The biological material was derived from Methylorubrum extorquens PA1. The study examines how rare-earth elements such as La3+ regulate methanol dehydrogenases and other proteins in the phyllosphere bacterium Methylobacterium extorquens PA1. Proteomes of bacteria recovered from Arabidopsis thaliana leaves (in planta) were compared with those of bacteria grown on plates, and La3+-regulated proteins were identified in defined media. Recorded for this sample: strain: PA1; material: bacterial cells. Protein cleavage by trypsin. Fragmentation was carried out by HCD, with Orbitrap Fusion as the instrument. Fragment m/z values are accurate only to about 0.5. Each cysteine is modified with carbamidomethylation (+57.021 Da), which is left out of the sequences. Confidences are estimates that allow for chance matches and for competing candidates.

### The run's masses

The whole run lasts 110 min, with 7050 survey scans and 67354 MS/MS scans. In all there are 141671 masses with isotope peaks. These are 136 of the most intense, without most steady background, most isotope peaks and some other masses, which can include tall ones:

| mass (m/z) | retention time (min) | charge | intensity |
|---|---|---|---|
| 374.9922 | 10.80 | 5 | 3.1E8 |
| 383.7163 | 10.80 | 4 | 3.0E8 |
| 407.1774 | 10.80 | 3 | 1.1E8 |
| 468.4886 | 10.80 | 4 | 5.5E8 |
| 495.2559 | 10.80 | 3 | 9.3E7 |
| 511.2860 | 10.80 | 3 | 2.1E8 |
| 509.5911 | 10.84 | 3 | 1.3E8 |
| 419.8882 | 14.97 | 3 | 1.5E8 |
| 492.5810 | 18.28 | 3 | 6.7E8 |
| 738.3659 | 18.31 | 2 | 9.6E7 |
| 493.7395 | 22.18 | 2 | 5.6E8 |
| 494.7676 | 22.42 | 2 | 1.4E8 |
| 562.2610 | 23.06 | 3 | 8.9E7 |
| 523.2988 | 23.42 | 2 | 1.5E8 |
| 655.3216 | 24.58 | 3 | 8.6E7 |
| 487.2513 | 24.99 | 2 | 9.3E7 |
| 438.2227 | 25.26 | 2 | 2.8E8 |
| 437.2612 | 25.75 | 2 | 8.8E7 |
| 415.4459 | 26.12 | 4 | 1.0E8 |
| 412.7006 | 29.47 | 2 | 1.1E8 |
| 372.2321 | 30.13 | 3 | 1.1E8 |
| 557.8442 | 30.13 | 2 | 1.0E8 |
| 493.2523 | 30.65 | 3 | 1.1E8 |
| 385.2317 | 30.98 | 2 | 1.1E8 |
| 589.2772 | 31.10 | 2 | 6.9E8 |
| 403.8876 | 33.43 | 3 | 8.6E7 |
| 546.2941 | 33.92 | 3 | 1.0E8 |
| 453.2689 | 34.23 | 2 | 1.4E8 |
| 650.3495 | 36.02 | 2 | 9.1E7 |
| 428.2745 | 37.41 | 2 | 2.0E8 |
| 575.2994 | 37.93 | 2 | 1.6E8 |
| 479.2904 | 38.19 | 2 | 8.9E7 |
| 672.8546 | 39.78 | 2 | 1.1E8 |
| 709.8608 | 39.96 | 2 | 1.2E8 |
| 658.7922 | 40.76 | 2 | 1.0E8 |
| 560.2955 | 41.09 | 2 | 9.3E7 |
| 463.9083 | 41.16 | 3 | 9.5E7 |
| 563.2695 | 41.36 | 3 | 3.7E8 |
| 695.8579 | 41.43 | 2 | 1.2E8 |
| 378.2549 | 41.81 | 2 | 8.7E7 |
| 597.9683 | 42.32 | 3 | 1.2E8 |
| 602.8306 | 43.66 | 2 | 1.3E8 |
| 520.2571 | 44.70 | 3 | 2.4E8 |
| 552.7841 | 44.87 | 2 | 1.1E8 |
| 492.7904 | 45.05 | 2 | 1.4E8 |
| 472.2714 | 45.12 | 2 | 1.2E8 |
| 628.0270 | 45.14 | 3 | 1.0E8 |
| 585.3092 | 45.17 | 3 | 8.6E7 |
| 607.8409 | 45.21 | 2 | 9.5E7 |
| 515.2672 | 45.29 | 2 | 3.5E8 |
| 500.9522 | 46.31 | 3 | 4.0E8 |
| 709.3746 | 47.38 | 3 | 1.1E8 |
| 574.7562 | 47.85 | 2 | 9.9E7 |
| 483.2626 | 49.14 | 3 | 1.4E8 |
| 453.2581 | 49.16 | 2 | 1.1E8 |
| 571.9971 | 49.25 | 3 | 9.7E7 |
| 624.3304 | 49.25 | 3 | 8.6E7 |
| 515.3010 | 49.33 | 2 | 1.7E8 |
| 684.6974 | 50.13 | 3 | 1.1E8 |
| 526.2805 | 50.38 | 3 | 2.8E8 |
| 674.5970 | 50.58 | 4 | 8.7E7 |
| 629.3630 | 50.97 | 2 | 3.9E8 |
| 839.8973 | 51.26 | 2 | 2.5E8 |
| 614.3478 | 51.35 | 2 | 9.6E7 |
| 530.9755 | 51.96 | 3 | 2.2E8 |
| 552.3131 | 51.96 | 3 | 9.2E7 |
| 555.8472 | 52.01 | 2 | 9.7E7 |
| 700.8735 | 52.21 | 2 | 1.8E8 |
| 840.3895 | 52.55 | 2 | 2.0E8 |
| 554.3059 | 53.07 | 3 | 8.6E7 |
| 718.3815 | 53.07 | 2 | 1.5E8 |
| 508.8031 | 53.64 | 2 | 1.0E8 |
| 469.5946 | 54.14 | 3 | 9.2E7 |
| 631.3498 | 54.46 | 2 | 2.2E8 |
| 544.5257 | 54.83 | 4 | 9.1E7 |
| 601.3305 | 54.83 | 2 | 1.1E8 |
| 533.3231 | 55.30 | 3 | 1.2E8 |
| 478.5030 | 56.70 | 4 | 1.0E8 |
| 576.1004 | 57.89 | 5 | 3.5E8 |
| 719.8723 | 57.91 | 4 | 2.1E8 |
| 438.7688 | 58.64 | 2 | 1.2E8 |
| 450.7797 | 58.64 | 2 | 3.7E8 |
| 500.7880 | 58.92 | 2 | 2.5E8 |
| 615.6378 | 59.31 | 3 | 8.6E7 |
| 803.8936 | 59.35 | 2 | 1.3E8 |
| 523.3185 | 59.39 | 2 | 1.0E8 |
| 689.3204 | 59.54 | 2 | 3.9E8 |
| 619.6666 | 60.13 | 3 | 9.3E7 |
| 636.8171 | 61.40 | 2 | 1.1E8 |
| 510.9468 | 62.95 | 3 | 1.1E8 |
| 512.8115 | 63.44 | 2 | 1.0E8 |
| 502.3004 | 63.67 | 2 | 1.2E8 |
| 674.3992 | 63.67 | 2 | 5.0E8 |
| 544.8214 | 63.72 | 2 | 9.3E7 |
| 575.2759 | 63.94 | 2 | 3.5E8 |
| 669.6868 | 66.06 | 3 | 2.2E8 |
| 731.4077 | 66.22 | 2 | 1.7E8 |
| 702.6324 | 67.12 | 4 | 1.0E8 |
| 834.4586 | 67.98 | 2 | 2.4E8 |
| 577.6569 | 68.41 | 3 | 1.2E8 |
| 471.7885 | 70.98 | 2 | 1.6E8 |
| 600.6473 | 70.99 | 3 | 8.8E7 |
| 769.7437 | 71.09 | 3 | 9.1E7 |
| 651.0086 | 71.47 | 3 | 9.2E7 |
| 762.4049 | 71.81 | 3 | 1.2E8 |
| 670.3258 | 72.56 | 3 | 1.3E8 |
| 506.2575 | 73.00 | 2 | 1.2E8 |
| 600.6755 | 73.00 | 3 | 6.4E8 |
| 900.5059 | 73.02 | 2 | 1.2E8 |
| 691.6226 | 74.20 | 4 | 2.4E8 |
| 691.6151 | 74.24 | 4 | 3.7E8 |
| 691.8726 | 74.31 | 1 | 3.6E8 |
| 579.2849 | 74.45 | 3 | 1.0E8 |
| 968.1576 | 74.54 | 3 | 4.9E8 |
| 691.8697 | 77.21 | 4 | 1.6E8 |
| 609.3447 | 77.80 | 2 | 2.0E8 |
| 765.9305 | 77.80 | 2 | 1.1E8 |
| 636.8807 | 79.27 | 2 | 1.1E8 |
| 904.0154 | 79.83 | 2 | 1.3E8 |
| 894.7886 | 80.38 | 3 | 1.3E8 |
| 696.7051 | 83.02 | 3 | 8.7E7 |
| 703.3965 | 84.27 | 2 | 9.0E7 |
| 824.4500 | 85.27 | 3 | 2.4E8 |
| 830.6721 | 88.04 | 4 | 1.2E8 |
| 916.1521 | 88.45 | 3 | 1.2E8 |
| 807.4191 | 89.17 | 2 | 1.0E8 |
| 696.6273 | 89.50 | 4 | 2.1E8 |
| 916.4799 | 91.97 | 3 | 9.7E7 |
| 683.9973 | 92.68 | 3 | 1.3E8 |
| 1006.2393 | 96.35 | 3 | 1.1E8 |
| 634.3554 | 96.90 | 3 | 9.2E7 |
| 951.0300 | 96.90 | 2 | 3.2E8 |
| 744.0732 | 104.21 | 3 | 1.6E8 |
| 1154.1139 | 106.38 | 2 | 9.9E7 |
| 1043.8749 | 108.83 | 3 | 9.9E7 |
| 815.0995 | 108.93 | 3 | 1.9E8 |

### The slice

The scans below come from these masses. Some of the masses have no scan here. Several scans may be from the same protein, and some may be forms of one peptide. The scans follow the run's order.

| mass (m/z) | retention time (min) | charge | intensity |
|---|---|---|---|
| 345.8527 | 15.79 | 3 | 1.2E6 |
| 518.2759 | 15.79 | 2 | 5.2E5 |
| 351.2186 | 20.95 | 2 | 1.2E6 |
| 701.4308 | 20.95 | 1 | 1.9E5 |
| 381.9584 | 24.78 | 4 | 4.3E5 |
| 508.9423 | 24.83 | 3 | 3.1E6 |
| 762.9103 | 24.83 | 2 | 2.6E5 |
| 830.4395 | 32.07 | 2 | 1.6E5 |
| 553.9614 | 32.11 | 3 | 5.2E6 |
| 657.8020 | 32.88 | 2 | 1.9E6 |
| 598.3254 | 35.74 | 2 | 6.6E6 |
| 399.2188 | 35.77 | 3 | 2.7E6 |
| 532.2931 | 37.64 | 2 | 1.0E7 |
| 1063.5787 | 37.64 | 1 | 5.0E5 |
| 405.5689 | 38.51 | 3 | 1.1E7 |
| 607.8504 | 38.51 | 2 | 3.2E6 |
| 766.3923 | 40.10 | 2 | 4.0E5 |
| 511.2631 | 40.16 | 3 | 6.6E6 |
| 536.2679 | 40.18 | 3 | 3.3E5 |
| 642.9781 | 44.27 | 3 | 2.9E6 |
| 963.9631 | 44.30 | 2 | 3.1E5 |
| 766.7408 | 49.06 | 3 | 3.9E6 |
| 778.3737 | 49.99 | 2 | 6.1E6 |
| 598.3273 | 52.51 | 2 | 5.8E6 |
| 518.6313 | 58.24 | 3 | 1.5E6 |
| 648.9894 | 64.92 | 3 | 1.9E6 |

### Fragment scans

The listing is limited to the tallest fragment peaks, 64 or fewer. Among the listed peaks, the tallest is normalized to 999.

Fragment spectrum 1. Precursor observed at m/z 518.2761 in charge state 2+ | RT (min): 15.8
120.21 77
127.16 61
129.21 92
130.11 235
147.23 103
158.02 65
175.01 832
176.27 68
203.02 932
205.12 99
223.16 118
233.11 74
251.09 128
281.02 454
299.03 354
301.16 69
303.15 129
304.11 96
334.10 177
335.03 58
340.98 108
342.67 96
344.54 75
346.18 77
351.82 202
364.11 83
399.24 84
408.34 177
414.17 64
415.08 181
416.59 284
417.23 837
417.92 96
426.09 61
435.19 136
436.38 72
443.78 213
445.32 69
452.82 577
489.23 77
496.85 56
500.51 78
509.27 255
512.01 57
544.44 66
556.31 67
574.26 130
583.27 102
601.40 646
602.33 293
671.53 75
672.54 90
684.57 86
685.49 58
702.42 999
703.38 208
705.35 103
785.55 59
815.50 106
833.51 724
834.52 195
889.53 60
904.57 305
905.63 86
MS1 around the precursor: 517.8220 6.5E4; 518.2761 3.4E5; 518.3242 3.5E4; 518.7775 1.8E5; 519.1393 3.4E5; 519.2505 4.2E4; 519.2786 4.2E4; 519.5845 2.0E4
Peak identities: 147.23 is y1 +K | 303.15 is y2 +R | 544.44 is y4 +QI | 601.40 is y5 +G | 301.16 is y5++ | 702.42 is y6 +T | 351.82 is y6++ | 833.51 is y7 +M | 904.57 is y8 +A | 452.82 is y8++ | 203.02 is b2 +MA | 334.10 is b3 +M | 435.19 is b4 +T | 889.53 is b8 | 129.21 is y1-H2O | 130.11 is y1-NH3 | 399.24 is y3-NH3 | 815.50 is y7-H2O | 175.01 is a2 | 705.35 is a7 | 417.23 is y7++ or b4-H2O | 509.27 is parent-H2O++ | 602.33 is y5 iso1 | 703.38 is y6 iso1 | 834.52 is y7 iso1 | 905.63 is y8 iso1
Peptide call: MAMTGQIRK, almost certain, 99%
Protein: Fructose-1,6-bisphosphate aldolase (fba, A0A1S1NYK5, Methylorubrum extorquens)

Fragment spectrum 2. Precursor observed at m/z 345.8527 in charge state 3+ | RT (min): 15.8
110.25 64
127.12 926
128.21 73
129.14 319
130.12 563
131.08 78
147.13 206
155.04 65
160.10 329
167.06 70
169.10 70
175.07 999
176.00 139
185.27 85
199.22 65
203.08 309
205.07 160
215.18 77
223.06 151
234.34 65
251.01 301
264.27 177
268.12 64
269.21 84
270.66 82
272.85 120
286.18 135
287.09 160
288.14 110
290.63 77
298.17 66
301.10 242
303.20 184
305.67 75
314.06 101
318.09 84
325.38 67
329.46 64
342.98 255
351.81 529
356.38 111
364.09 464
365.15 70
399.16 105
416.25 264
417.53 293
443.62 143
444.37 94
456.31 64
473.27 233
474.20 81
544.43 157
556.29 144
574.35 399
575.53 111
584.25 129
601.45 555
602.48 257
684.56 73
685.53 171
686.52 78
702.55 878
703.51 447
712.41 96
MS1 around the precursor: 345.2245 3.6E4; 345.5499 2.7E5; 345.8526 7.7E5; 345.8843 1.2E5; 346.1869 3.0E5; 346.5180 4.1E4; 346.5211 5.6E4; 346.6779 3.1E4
The same neutral mass as scan 1, in a different charge state and at about the same time. The peaks in common include scan 1's b2, y1, y2, y4, y5, y5++, y6 and y6++.
Peak identities: 147.13 is y1 +K | 303.20 is y2 +R | 416.25 is y3 +I | 544.43 is y4 +Q | 272.85 is y4++ | 601.45 is y5 +G | 301.10 is y5++ | 702.55 is y6 +T | 351.81 is y6++ | 417.53 is y7++ +M | 203.08 is b2 +MA | 129.14 is y1-H2O | 130.12 is y1-NH3 | 286.18 is y2-NH3 | 175.07 is a2 | 602.48 is y5 iso1 | 703.51 is y6 iso1
Peptide call: MAMTGQIRK, almost certain, 99%
Protein: Fructose-1,6-bisphosphate aldolase (fba, A0A1S1NYK5, Methylorubrum extorquens)

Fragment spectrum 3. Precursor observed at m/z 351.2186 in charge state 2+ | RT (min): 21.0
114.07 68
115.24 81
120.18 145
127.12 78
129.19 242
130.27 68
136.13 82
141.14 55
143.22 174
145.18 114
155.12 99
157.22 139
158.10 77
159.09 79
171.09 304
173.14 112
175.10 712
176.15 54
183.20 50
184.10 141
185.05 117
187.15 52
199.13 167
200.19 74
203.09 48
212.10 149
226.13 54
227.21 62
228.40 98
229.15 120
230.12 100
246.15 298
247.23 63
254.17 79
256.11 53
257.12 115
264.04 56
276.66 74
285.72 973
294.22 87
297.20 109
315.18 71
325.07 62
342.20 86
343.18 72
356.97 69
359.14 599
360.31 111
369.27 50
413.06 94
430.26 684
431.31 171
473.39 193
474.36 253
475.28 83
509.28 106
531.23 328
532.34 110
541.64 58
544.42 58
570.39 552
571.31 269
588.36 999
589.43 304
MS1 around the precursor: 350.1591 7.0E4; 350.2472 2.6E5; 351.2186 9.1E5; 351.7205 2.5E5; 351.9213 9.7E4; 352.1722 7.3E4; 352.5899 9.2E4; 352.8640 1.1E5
Peak identities: 175.10 is y1 +R | 246.15 is y2 +A | 359.14 is y3 +L | 430.26 is y4 +A | 531.23 is y5 +T | 588.36 is y6 +G | 171.09 is b2 +LG | 229.15 is y2-NH3 | 254.17 is b3-H2O | 509.28 is b6-H2O | 315.18 is a4 | 360.31 is y3 iso1 | 431.31 is y4 iso1 | 532.34 is y5 iso1 | 589.43 is y6 iso1
Peptide call: LGTALAR, almost certain, 99%
Protein: Cytokinin riboside 5'-monophosphate phosphoribohydrolase (BK022_20595, A0A1S1P1R7, Methylorubrum extorquens)

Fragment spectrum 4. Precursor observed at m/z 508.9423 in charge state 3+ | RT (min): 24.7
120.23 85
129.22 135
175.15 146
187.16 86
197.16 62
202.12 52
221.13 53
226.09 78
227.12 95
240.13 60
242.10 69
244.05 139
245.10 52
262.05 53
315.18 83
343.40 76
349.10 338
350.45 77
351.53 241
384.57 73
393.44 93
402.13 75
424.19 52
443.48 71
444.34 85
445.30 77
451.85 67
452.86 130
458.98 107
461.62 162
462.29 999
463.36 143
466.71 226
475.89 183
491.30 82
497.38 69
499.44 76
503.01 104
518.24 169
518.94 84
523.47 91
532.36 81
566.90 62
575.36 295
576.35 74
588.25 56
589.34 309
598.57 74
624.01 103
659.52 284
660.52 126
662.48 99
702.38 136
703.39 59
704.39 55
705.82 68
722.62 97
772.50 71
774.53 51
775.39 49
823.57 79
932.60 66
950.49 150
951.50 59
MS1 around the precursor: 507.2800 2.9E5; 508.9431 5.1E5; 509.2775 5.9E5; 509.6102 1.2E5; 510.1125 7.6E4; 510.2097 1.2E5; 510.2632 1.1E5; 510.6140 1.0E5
Peak identities: 175.15 is y1 +R | 262.05 is y2 +S | 349.10 is y3 +S | 462.29 is y4 +L | 575.36 is y5 +I | 823.57 is y7 +TF | 598.57 is y10++ +RTD | 662.48 is y11++ +K | 202.12 is b2 +SN | 702.38 is b6 | 402.13 is b7++ +T | 950.49 is b8 +F | 475.89 is b8++ | 532.36 is b9++ +I | 444.34 is y4-H2O | 466.71 is b8-H2O++ | 523.47 is b9-H2O++ | 503.01 is parent-H2O+++ | 120.23 is immonium F | 463.36 is y4 iso1 | 576.35 is y5 iso1 | 703.39 is b6 iso1 | 951.50 is b8 iso1
Peptide call: SNKRTDTFILSSR, almost certain, 99%
Protein: Large ribosomal subunit protein uL2 (rplB, A9W4Q4, Methylorubrum extorquens)

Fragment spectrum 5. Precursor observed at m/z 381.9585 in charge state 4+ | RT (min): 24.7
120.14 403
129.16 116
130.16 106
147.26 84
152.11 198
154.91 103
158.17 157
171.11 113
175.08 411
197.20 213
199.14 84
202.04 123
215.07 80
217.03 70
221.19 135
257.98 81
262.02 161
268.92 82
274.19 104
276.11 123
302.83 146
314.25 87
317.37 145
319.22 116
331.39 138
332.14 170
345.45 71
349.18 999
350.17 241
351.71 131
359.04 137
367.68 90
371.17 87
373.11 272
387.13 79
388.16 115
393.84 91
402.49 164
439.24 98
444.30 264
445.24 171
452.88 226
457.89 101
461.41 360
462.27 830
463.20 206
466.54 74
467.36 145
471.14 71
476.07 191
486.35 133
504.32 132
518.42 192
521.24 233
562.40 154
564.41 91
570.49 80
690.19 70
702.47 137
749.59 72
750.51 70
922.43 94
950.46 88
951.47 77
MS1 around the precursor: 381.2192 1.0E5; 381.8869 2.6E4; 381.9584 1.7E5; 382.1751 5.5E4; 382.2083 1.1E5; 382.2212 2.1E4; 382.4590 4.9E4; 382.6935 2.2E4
The same neutral mass as scan 4, in a different charge state and at about the same time. Shared peaks include that scan's b6, b7++, b8, b8++, y1, y2, y3 and y4.
Peak identities: 175.08 is y1 +R | 262.02 is y2 +S | 349.18 is y3 +S | 462.27 is y4 +L | 202.04 is b2 +SN | 486.35 is b4 +KR | 702.47 is b6 +TD | 351.71 is b6++ | 402.49 is b7++ +T | 950.46 is b8 +F | 476.07 is b8++ | 332.14 is y3-NH3 | 444.30 is y4-H2O | 120.14 is immonium F | 350.17 is y3 iso1 | 463.20 is y4 iso1
Peptide call: SNKRTDTFILSSR, almost certain, 99%
Protein: Large ribosomal subunit protein uL2 (rplB, A9W4Q4, Methylorubrum extorquens)

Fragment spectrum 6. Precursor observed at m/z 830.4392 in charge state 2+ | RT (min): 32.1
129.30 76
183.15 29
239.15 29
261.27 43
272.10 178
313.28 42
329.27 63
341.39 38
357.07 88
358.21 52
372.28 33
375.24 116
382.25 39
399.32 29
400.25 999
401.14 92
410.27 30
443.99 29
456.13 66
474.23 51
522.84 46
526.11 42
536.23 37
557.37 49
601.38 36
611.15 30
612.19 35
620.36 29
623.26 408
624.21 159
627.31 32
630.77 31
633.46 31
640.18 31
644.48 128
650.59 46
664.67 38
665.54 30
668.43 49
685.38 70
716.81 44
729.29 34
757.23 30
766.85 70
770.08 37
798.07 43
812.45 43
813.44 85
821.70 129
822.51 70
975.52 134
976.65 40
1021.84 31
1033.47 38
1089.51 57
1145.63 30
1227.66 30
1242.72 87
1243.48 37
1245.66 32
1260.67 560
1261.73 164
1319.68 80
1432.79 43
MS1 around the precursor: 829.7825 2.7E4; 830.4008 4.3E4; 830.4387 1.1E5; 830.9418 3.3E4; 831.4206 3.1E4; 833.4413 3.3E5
Peak identities: 400.25 is y3 +PRK | 975.52 is y8 | 1089.51 is y9 +N | 1319.68 is y11 +TE | 1432.79 is y12 +L | 341.39 is b3 +KVL | 685.38 is b6 +TEN | 1145.63 is b10 | 1260.67 is b11 +D | 382.25 is y3-H2O | 644.48 is y5-H2O | 668.43 is b6-NH3 | 1242.72 is b11-H2O | 313.28 is a3 | 821.70 is parent-H2O++ | 401.14 is y3 iso1 | 976.65 is y8 iso1 | 1261.73 is b11 iso1
Peptide call: KVLTENPSEFDPRK, almost certain, 98%
Protein: Fructose-1,6-bisphosphate aldolase (fba, A0A1S1NYK5, Methylorubrum extorquens)

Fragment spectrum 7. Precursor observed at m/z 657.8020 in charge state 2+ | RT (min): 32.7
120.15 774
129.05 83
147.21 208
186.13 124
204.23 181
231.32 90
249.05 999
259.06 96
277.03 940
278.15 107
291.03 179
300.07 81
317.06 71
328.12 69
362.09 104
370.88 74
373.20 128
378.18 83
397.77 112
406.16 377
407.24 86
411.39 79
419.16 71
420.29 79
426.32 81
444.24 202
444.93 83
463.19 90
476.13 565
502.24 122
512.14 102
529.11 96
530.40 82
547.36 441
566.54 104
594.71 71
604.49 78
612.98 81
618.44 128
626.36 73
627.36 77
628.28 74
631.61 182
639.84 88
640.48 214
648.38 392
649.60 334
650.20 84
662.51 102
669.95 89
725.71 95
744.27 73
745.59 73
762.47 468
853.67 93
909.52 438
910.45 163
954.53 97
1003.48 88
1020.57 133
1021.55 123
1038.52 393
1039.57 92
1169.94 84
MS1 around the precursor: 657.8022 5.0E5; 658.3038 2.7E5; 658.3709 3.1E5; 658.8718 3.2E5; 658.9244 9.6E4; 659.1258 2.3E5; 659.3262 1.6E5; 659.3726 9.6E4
Peak identities: 147.21 is y1 +K | 419.16 is y4 +QGS | 476.13 is y5 +G | 547.36 is y6 +A | 648.38 is y7 +T | 762.47 is y8 +N | 909.52 is y9 +F | 1038.52 is y10 +E | 277.03 is b2 +FE | 406.16 is b3 +E | 129.05 is y1-H2O | 744.27 is y8-H2O | 259.06 is b2-H2O | 650.20 is b5-NH3 | 249.05 is a2 | 378.18 is a3 | 407.24 is b3 iso1 | 910.45 is y9 iso1 | 1039.57 is y10 iso1
Peptide call: FEEFNTAGQGSK, almost certain, 98%
Protein: Fructose-1,6-bisphosphate aldolase (fba, A0A1S1NYK5, Methylorubrum extorquens)

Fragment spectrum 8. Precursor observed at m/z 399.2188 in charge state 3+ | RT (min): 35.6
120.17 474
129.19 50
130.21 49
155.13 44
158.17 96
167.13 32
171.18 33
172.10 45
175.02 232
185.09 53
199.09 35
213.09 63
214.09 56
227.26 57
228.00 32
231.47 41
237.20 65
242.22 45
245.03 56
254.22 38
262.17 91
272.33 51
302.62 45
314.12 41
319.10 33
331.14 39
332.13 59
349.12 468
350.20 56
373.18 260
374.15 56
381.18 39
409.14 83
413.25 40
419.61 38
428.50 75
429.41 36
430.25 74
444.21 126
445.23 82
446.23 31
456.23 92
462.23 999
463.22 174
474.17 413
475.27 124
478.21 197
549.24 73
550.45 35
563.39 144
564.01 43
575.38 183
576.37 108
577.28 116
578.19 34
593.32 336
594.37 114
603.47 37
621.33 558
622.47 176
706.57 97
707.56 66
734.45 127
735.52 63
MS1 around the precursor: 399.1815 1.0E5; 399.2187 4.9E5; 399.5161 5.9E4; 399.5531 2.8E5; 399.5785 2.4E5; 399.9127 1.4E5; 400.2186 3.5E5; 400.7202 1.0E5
Relative to scan 5, this peptide measures about 329.17 Da lighter. Recurring here: that scan's y1, y2, y3 and y4. Moved by the same mass: scan 5's b6 to 373.18 (b3 here), b8 to 621.33 (b5 here).
Peak identities: 175.02 is y1 +R | 262.17 is y2 +S | 349.12 is y3 +S | 462.23 is y4 +L | 575.38 is y5 +I | 373.18 is b3 +RTD | 474.17 is b4 +T | 621.33 is b5 +F | 734.45 is b6 +I | 158.17 is y1-NH3 | 331.14 is y3-H2O | 332.13 is y3-NH3 | 444.21 is y4-H2O | 456.23 is b4-H2O | 129.19 is a1 | 120.17 is immonium F | 350.20 is y3 iso1 | 374.15 is b3 iso1 | 463.22 is y4 iso1 | 475.27 is b4 iso1 | 622.47 is b5 iso1 | 735.52 is b6 iso1
Peptide call: RTDTFILSSR, almost certain, 99%
Protein: Large ribosomal subunit protein uL2 (rplB, A9W4Q4, Methylorubrum extorquens)

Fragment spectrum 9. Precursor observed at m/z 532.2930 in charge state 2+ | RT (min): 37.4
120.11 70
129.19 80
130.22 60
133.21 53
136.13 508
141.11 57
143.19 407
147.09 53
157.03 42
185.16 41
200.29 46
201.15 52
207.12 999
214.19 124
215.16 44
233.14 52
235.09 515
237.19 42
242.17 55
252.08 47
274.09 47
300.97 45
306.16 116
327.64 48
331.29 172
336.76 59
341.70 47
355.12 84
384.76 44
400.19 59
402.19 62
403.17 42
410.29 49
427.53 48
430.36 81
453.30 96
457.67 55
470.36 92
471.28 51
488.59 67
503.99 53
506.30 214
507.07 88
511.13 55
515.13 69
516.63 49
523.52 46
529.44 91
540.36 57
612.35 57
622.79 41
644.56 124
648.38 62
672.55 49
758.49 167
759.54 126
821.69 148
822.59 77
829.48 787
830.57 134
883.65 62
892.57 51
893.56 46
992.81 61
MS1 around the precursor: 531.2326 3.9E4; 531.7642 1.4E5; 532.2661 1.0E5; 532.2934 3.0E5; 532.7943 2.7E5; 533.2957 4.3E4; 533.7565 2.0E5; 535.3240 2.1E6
Peak identities: 147.09 is y1 +K | 331.29 is y3 +LA | 430.36 is y4 +V | 529.44 is y5 +V | 644.56 is y6 +D | 758.49 is y7 +N | 829.48 is y8 +A | 235.09 is b2 +AY | 306.16 is b3 +A | 129.19 is y1-H2O | 201.15 is y2-NH3 | 402.19 is b4-H2O | 207.12 is a2 | 136.13 is immonium Y | 830.57 is y8 iso1
Peptide call: AYANDVVLAK, almost certain, 99%
Protein: Fructose-1,6-bisphosphate aldolase (fba, A0A1S1NYK5, Methylorubrum extorquens)

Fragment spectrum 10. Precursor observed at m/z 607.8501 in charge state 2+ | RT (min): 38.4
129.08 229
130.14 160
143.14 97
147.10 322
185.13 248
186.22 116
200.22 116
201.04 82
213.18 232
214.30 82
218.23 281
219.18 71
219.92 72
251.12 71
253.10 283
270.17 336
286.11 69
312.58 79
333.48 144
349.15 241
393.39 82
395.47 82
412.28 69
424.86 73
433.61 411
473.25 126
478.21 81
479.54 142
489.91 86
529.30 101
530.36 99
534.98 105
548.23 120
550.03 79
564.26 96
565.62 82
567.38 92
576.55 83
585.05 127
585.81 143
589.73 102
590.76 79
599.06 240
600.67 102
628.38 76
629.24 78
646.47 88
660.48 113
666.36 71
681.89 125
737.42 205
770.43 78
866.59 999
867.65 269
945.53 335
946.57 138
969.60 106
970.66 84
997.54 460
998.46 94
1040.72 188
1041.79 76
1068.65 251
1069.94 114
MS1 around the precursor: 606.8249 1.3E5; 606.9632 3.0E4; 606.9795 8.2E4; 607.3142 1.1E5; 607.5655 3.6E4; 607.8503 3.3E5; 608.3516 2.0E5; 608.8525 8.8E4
Peak identities: 147.10 is y1 +K | 218.23 is y2 +A | 349.15 is y3 +M | 478.21 is y4 +E | 945.53 is y9 | 473.25 is y9++ | 270.17 is b2 +IR | 567.38 is b5 +PIS | 666.36 is b6 +V | 737.42 is b7 +A | 866.59 is b8 +E | 433.61 is b8++ | 997.54 is b9 +M | 1068.65 is b10 +A | 534.98 is b10++ | 129.08 is y1-H2O | 200.22 is y2-H2O | 253.10 is b2-NH3 | 599.06 is parent-H2O++ | 867.65 is b8 iso1 | 946.57 is y9 iso1 | 998.46 is b9 iso1
Peptide call: IRPISVAEMAK, almost certain, 99%
Protein: Fructose-1,6-bisphosphate aldolase (fba, A0A1S1NYK5, Methylorubrum extorquens)

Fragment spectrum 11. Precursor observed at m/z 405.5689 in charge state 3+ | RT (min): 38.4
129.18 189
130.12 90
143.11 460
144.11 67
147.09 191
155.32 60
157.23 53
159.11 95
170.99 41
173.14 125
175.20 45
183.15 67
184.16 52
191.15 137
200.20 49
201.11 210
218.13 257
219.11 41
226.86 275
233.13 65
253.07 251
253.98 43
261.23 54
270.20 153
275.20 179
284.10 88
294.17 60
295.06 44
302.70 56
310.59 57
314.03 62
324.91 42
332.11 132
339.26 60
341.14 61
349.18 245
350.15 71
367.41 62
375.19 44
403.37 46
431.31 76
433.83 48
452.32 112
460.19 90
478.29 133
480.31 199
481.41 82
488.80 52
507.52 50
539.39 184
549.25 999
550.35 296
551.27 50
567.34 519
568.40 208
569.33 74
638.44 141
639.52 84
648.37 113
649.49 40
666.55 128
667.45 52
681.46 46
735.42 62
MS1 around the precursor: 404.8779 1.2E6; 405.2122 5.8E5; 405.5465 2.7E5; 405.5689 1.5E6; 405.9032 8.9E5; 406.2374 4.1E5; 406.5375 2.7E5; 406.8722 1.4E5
Same neutral mass as scan 10, at another charge and at about the same time. Shared peaks include scan 10's b2, b5, b6, b8++, y1, y2, y3 and y4.
Peak identities: 147.09 is y1 +K | 218.13 is y2 +A | 349.18 is y3 +M | 478.29 is y4 +E | 549.25 is y5 +A | 648.37 is y6 +V | 735.42 is y7 +S | 270.20 is b2 +IR | 480.31 is b4 +PI | 567.34 is b5 +S | 284.10 is b5++ | 666.55 is b6 +V | 433.83 is b8++ +AE | 129.18 is y1-H2O | 201.11 is y2-NH3 | 332.11 is y3-NH3 | 460.19 is y4-H2O | 339.26 is a3 | 452.32 is a4 | 275.20 is y5++ or b5-H2O++ | 350.15 is y3 iso1 | 481.41 is b4 iso1 | 550.35 is y5 iso1 | 568.40 is b5 iso1 | 649.49 is y6 iso1 | 667.45 is b6 iso1
Peptide call: IRPISVAEMAK, almost certain, 99%
Protein: Fructose-1,6-bisphosphate aldolase (fba, A0A1S1NYK5, Methylorubrum extorquens)

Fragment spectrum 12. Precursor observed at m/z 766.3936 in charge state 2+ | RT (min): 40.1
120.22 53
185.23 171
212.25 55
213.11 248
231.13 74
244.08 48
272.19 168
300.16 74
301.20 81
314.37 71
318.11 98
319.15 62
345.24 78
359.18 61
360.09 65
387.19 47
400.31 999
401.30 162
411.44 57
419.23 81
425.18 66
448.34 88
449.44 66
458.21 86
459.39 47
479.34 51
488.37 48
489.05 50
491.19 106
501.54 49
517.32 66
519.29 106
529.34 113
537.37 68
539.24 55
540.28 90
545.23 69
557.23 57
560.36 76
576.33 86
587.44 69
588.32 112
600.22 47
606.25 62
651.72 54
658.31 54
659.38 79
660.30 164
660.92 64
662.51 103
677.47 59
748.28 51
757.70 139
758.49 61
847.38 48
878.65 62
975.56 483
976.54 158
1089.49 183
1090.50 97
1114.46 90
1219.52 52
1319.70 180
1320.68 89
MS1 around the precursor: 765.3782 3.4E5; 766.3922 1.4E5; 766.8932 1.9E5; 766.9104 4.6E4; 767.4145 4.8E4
Against scan 6, the neutral mass is about 128.09 Da lighter. Recurring here: scan 6's y3, y8, y9 and y11. Moved by the same mass: that scan's b3 to 213.11 (b2 here), b6 to 557.23 (b5 here).
Peak identities: 400.31 is y3 +PRK | 662.51 is y5 +FD | 878.65 is y7 +SE | 975.56 is y8 +P | 488.37 is y8++ | 1089.49 is y9 +N | 545.23 is y9++ | 1319.70 is y11 +TE | 660.30 is y11++ | 213.11 is b2 +VL | 314.37 is b3 +T | 557.23 is b5 +EN | 425.18 is b4-H2O | 539.24 is b5-H2O | 540.28 is b5-NH3 | 1114.46 is b10-H2O | 185.23 is a2 | 529.34 is a5 | 757.70 is parent-H2O++ | 120.22 is immonium F | 401.30 is y3 iso1 | 976.54 is y8 iso1 | 1090.50 is y9 iso1 | 1320.68 is y11 iso1
Peptide call: VLTENPSEFDPRK, almost certain, 99%
Protein: Fructose-1,6-bisphosphate aldolase (fba, A0A1S1NYK5, Methylorubrum extorquens)

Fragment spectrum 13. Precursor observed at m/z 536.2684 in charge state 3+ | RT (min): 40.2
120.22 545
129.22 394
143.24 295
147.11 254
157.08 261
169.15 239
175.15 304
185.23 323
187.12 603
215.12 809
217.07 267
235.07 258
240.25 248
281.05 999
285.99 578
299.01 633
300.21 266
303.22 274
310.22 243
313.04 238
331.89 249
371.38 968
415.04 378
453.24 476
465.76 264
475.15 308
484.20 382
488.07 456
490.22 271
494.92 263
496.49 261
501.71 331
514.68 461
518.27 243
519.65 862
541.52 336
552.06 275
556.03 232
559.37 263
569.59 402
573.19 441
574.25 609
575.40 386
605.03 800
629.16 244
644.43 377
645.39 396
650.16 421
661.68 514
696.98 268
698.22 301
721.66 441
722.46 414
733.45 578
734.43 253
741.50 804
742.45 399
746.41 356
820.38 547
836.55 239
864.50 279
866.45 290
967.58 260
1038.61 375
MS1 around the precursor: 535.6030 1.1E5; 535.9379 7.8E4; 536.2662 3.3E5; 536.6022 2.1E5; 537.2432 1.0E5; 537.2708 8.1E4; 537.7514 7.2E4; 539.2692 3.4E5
Peak identities: 147.11 is y1 +K | 310.22 is y2 +Y | 331.89 is y6++ | 820.38 is y8 +GT | 967.58 is y9 +M[Oxidation] | 484.20 is y9++ | 1038.61 is y10 +A | 519.65 is y10++ | 569.59 is y11++ +V | 605.03 is y12++ +A | 661.68 is y13++ +L | 696.98 is y14++ +A | 215.12 is b2 +VD | 285.99 is b3 +A | 187.12 is a2
Peptide call: VDALAVAM[Oxidation]GTSHGAYK, almost certain, 99%
Protein: Fructose-1,6-bisphosphate aldolase (fba, A0A1S1NYK5, Methylorubrum extorquens)

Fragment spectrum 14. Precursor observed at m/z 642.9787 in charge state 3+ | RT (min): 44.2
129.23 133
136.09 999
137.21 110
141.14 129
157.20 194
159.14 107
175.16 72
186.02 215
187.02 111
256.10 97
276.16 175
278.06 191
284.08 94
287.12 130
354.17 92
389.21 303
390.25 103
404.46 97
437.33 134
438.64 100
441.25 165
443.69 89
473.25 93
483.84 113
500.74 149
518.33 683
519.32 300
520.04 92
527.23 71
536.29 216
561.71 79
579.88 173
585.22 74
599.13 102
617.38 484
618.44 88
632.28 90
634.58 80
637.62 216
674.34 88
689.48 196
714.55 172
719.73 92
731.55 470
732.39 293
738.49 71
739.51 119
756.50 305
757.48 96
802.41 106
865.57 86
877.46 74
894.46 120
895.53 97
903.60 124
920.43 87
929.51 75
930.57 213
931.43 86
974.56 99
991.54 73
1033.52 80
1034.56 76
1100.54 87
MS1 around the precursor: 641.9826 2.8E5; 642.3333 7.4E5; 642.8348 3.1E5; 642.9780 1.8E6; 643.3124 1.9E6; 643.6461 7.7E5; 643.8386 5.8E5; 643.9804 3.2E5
Peak identities: 175.16 is y1 +R | 276.16 is y2 +T | 389.21 is y3 +I | 518.33 is y4 +E | 617.38 is y5 +V | 731.55 is y6 +N | 894.46 is y7 +Y | 473.25 is b5 | 756.50 is b8 +PAD | 1033.52 is b10 +YN | 599.13 is b11++ +Y | 991.54 is y8-NH3 | 354.17 is b4-H2O | 738.49 is b8-H2O | 159.14 is a2 | 136.09 is immonium Y | 390.25 is y3 iso1 | 519.32 is y4 iso1 | 618.44 is y5 iso1 | 732.39 is y6 iso1 | 757.48 is b8 iso1
Peptide call: ADGKTPADYNYNVEITR, almost certain, 99%
Protein: Fructose-1,6-bisphosphate aldolase (fba, A0A1S1NYK5, Methylorubrum extorquens)

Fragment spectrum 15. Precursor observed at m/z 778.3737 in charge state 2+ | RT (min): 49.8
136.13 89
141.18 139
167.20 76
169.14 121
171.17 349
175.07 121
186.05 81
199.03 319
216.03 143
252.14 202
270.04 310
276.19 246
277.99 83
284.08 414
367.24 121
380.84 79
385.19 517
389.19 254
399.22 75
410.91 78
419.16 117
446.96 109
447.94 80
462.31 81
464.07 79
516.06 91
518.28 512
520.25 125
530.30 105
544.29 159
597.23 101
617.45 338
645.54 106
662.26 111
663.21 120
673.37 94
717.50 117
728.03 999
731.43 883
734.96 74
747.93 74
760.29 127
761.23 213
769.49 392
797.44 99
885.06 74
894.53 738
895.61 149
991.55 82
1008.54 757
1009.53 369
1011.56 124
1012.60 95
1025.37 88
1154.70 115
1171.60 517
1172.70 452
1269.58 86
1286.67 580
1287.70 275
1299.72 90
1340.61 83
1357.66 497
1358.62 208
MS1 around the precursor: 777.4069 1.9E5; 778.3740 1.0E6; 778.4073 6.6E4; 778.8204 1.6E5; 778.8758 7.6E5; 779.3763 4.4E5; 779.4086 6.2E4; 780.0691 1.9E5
Relative to scan 14, this peptide measures about 371.18 Da lighter. The peaks in common include that scan's y1, y2, y3, y4, y5, y6 and y7. Shifted by that mass: scan 14's b8 to 385.19 (b4 here), b10 to 662.26 (b6 here).
Peak identities: 175.07 is y1 +R | 276.19 is y2 +T | 389.19 is y3 +I | 518.28 is y4 +E | 617.45 is y5 +V | 731.43 is y6 +N | 894.53 is y7 +Y | 1008.54 is y8 +N | 1171.60 is y9 +Y | 1286.67 is y10 +D | 1357.66 is y11 +A | 728.03 is y12++ +P | 199.03 is b2 +TP | 270.04 is b3 +A | 385.19 is b4 +D | 662.26 is b6 +YN | 991.55 is y8-NH3 | 1269.58 is y10-NH3 | 1340.61 is y11-NH3 | 252.14 is b3-H2O | 367.24 is b4-H2O | 530.30 is b5-H2O | 171.17 is a2 | 520.25 is a5 | 769.49 is parent-H2O++ | 136.13 is immonium Y | 895.61 is y7 iso1 | 1009.53 is y8 iso1 | 1172.70 is y9 iso1 | 1287.70 is y10 iso1 | 1358.62 is y11 iso1
Peptide call: TPADYNYNVEITR, almost certain, 99%
Protein: Fructose-1,6-bisphosphate aldolase (fba, A0A1S1NYK5, Methylorubrum extorquens)

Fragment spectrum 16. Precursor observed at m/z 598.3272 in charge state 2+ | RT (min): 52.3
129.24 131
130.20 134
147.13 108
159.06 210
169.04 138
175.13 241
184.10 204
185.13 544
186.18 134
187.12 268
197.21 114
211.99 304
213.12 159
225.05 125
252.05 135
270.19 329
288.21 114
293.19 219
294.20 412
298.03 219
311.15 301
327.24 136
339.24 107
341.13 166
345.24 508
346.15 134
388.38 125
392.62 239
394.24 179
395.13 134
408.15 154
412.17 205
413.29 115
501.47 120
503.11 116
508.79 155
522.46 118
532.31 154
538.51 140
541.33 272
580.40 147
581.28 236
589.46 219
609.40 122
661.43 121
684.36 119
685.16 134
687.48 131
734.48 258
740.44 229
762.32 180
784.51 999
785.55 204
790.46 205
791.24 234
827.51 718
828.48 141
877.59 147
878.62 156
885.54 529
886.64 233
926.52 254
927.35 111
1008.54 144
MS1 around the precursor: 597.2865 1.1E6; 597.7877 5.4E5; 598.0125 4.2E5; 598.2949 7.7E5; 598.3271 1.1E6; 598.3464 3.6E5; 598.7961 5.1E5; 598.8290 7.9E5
Peak identities: 147.13 is y1 +K | 345.24 is y3 +PT | 501.47 is y5 +GV | 687.48 is y6 +W | 784.51 is y7 +P | 885.54 is y8 +T | 541.33 is y10++ +PV | 211.99 is b2 +NP | 311.15 is b3 +V | 412.17 is b4 +T | 327.24 is y3-H2O | 293.19 is b3-H2O | 294.20 is b3-NH3 | 394.24 is b4-H2O | 184.10 is a2 | 589.46 is parent-H2O++ | 159.06 is immonium W | 785.55 is y7 iso1 | 886.64 is y8 iso1
Peptide call: NPVTPWGVPTK, almost certain, 99%
Protein: Large ribosomal subunit protein uL2 (rplB, A9W4Q4, Methylorubrum extorquens)

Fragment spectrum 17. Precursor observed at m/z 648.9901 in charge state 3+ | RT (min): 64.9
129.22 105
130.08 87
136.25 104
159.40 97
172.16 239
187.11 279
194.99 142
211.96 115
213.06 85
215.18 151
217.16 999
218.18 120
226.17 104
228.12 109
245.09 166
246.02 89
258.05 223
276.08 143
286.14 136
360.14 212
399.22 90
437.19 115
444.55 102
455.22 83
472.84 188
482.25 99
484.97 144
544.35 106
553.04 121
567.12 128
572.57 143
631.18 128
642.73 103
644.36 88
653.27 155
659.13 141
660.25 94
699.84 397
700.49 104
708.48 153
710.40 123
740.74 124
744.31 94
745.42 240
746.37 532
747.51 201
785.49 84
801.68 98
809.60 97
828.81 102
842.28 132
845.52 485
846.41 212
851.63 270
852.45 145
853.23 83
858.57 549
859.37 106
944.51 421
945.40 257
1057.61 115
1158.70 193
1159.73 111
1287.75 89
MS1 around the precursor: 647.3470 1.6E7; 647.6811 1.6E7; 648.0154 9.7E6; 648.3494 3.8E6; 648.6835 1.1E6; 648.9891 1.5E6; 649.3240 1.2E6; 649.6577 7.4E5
Peak identities: 276.08 is y2 +TR | 544.35 is y4 +MH | 746.37 is y6 +SD | 845.52 is y7 +V | 944.51 is y8 +V | 1057.61 is y9 +I | 1158.70 is y10 +T | 1287.75 is y11 +E | 708.48 is y12++ +Q | 245.09 is b2 +ML | 360.14 is b3 +D | 217.16 is a2 | 472.84 is y8++ or y12+++ | 699.84 is y12-H2O++ or y12-NH3++ | 747.51 is y6 iso1 | 846.41 is y7 iso1 | 945.40 is y8 iso1 | 1159.73 is y10 iso1
Peptide call: MLDAVQETIVVSDMHTR, almost certain, 99%
Protein: Cytokinin riboside 5'-monophosphate phosphoribohydrolase (BK022_20595, A0A1S1P1R7, Methylorubrum extorquens)

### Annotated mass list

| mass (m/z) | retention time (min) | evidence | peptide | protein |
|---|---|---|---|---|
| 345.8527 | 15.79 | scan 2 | MAMTGQIRK | fba |
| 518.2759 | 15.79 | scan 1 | MAMTGQIRK | fba |
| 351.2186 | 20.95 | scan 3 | LGTALAR | Cytokinin riboside 5'-monophosphate phosphoribohydrolase (A0A1S1P1R7) |
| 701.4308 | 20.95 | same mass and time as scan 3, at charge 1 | LGTALAR | Cytokinin riboside 5'-monophosphate phosphoribohydrolase (A0A1S1P1R7) |
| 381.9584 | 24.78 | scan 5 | SNKRTDTFILSSR | rplB |
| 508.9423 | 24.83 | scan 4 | SNKRTDTFILSSR | rplB |
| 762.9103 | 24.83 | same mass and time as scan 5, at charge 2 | SNKRTDTFILSSR | rplB |
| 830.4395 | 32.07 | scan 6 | KVLTENPSEFDPRK | fba |
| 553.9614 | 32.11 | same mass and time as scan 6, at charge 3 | KVLTENPSEFDPRK | fba |
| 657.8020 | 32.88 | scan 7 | FEEFNTAGQGSK | fba |
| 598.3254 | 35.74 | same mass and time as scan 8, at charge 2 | RTDTFILSSR | rplB |
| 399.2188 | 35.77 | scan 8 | RTDTFILSSR | rplB |
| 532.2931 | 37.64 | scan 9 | AYANDVVLAK | fba |
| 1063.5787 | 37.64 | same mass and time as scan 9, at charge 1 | AYANDVVLAK | fba |
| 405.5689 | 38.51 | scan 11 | IRPISVAEMAK | fba |
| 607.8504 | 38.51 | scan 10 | IRPISVAEMAK | fba |
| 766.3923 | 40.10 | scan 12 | VLTENPSEFDPRK | fba |
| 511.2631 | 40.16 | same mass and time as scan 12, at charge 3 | VLTENPSEFDPRK | fba |
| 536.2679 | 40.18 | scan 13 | VDALAVAM[Oxidation]GTSHGAYK | fba |
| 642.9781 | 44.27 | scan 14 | ADGKTPADYNYNVEITR | fba |
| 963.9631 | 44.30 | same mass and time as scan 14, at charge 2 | ADGKTPADYNYNVEITR | fba |
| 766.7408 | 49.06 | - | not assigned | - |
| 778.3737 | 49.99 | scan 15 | TPADYNYNVEITR | fba |
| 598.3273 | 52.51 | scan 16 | NPVTPWGVPTK | rplB |
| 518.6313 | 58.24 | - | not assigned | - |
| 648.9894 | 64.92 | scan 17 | MLDAVQETIVVSDMHTR | Cytokinin riboside 5'-monophosphate phosphoribohydrolase (A0A1S1P1R7) |

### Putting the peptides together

- Scans 1, 2, 6, 7, 9, 10, 11, 12, 13, 14 and 15: 9 peptides of Fructose-1,6-bisphosphate aldolase (fba, A0A1S1NYK5, Methylorubrum extorquens). These scans cover residues 55-64, 110-126, 187-202, 282-303 and 320-342 of its 355 residues.
- Scans 3 and 17: 2 peptides of Cytokinin riboside 5'-monophosphate phosphoribohydrolase (BK022_20595, A0A1S1P1R7, Methylorubrum extorquens). These scans cover residues 28-34 and 77-93 of its 200 residues.
- Scans 4, 5, 8 and 16: 3 peptides of Large ribosomal subunit protein uL2 (rplB, A9W4Q4, Methylorubrum extorquens). These scans cover residues 245-255 and 261-273 of its 278 residues.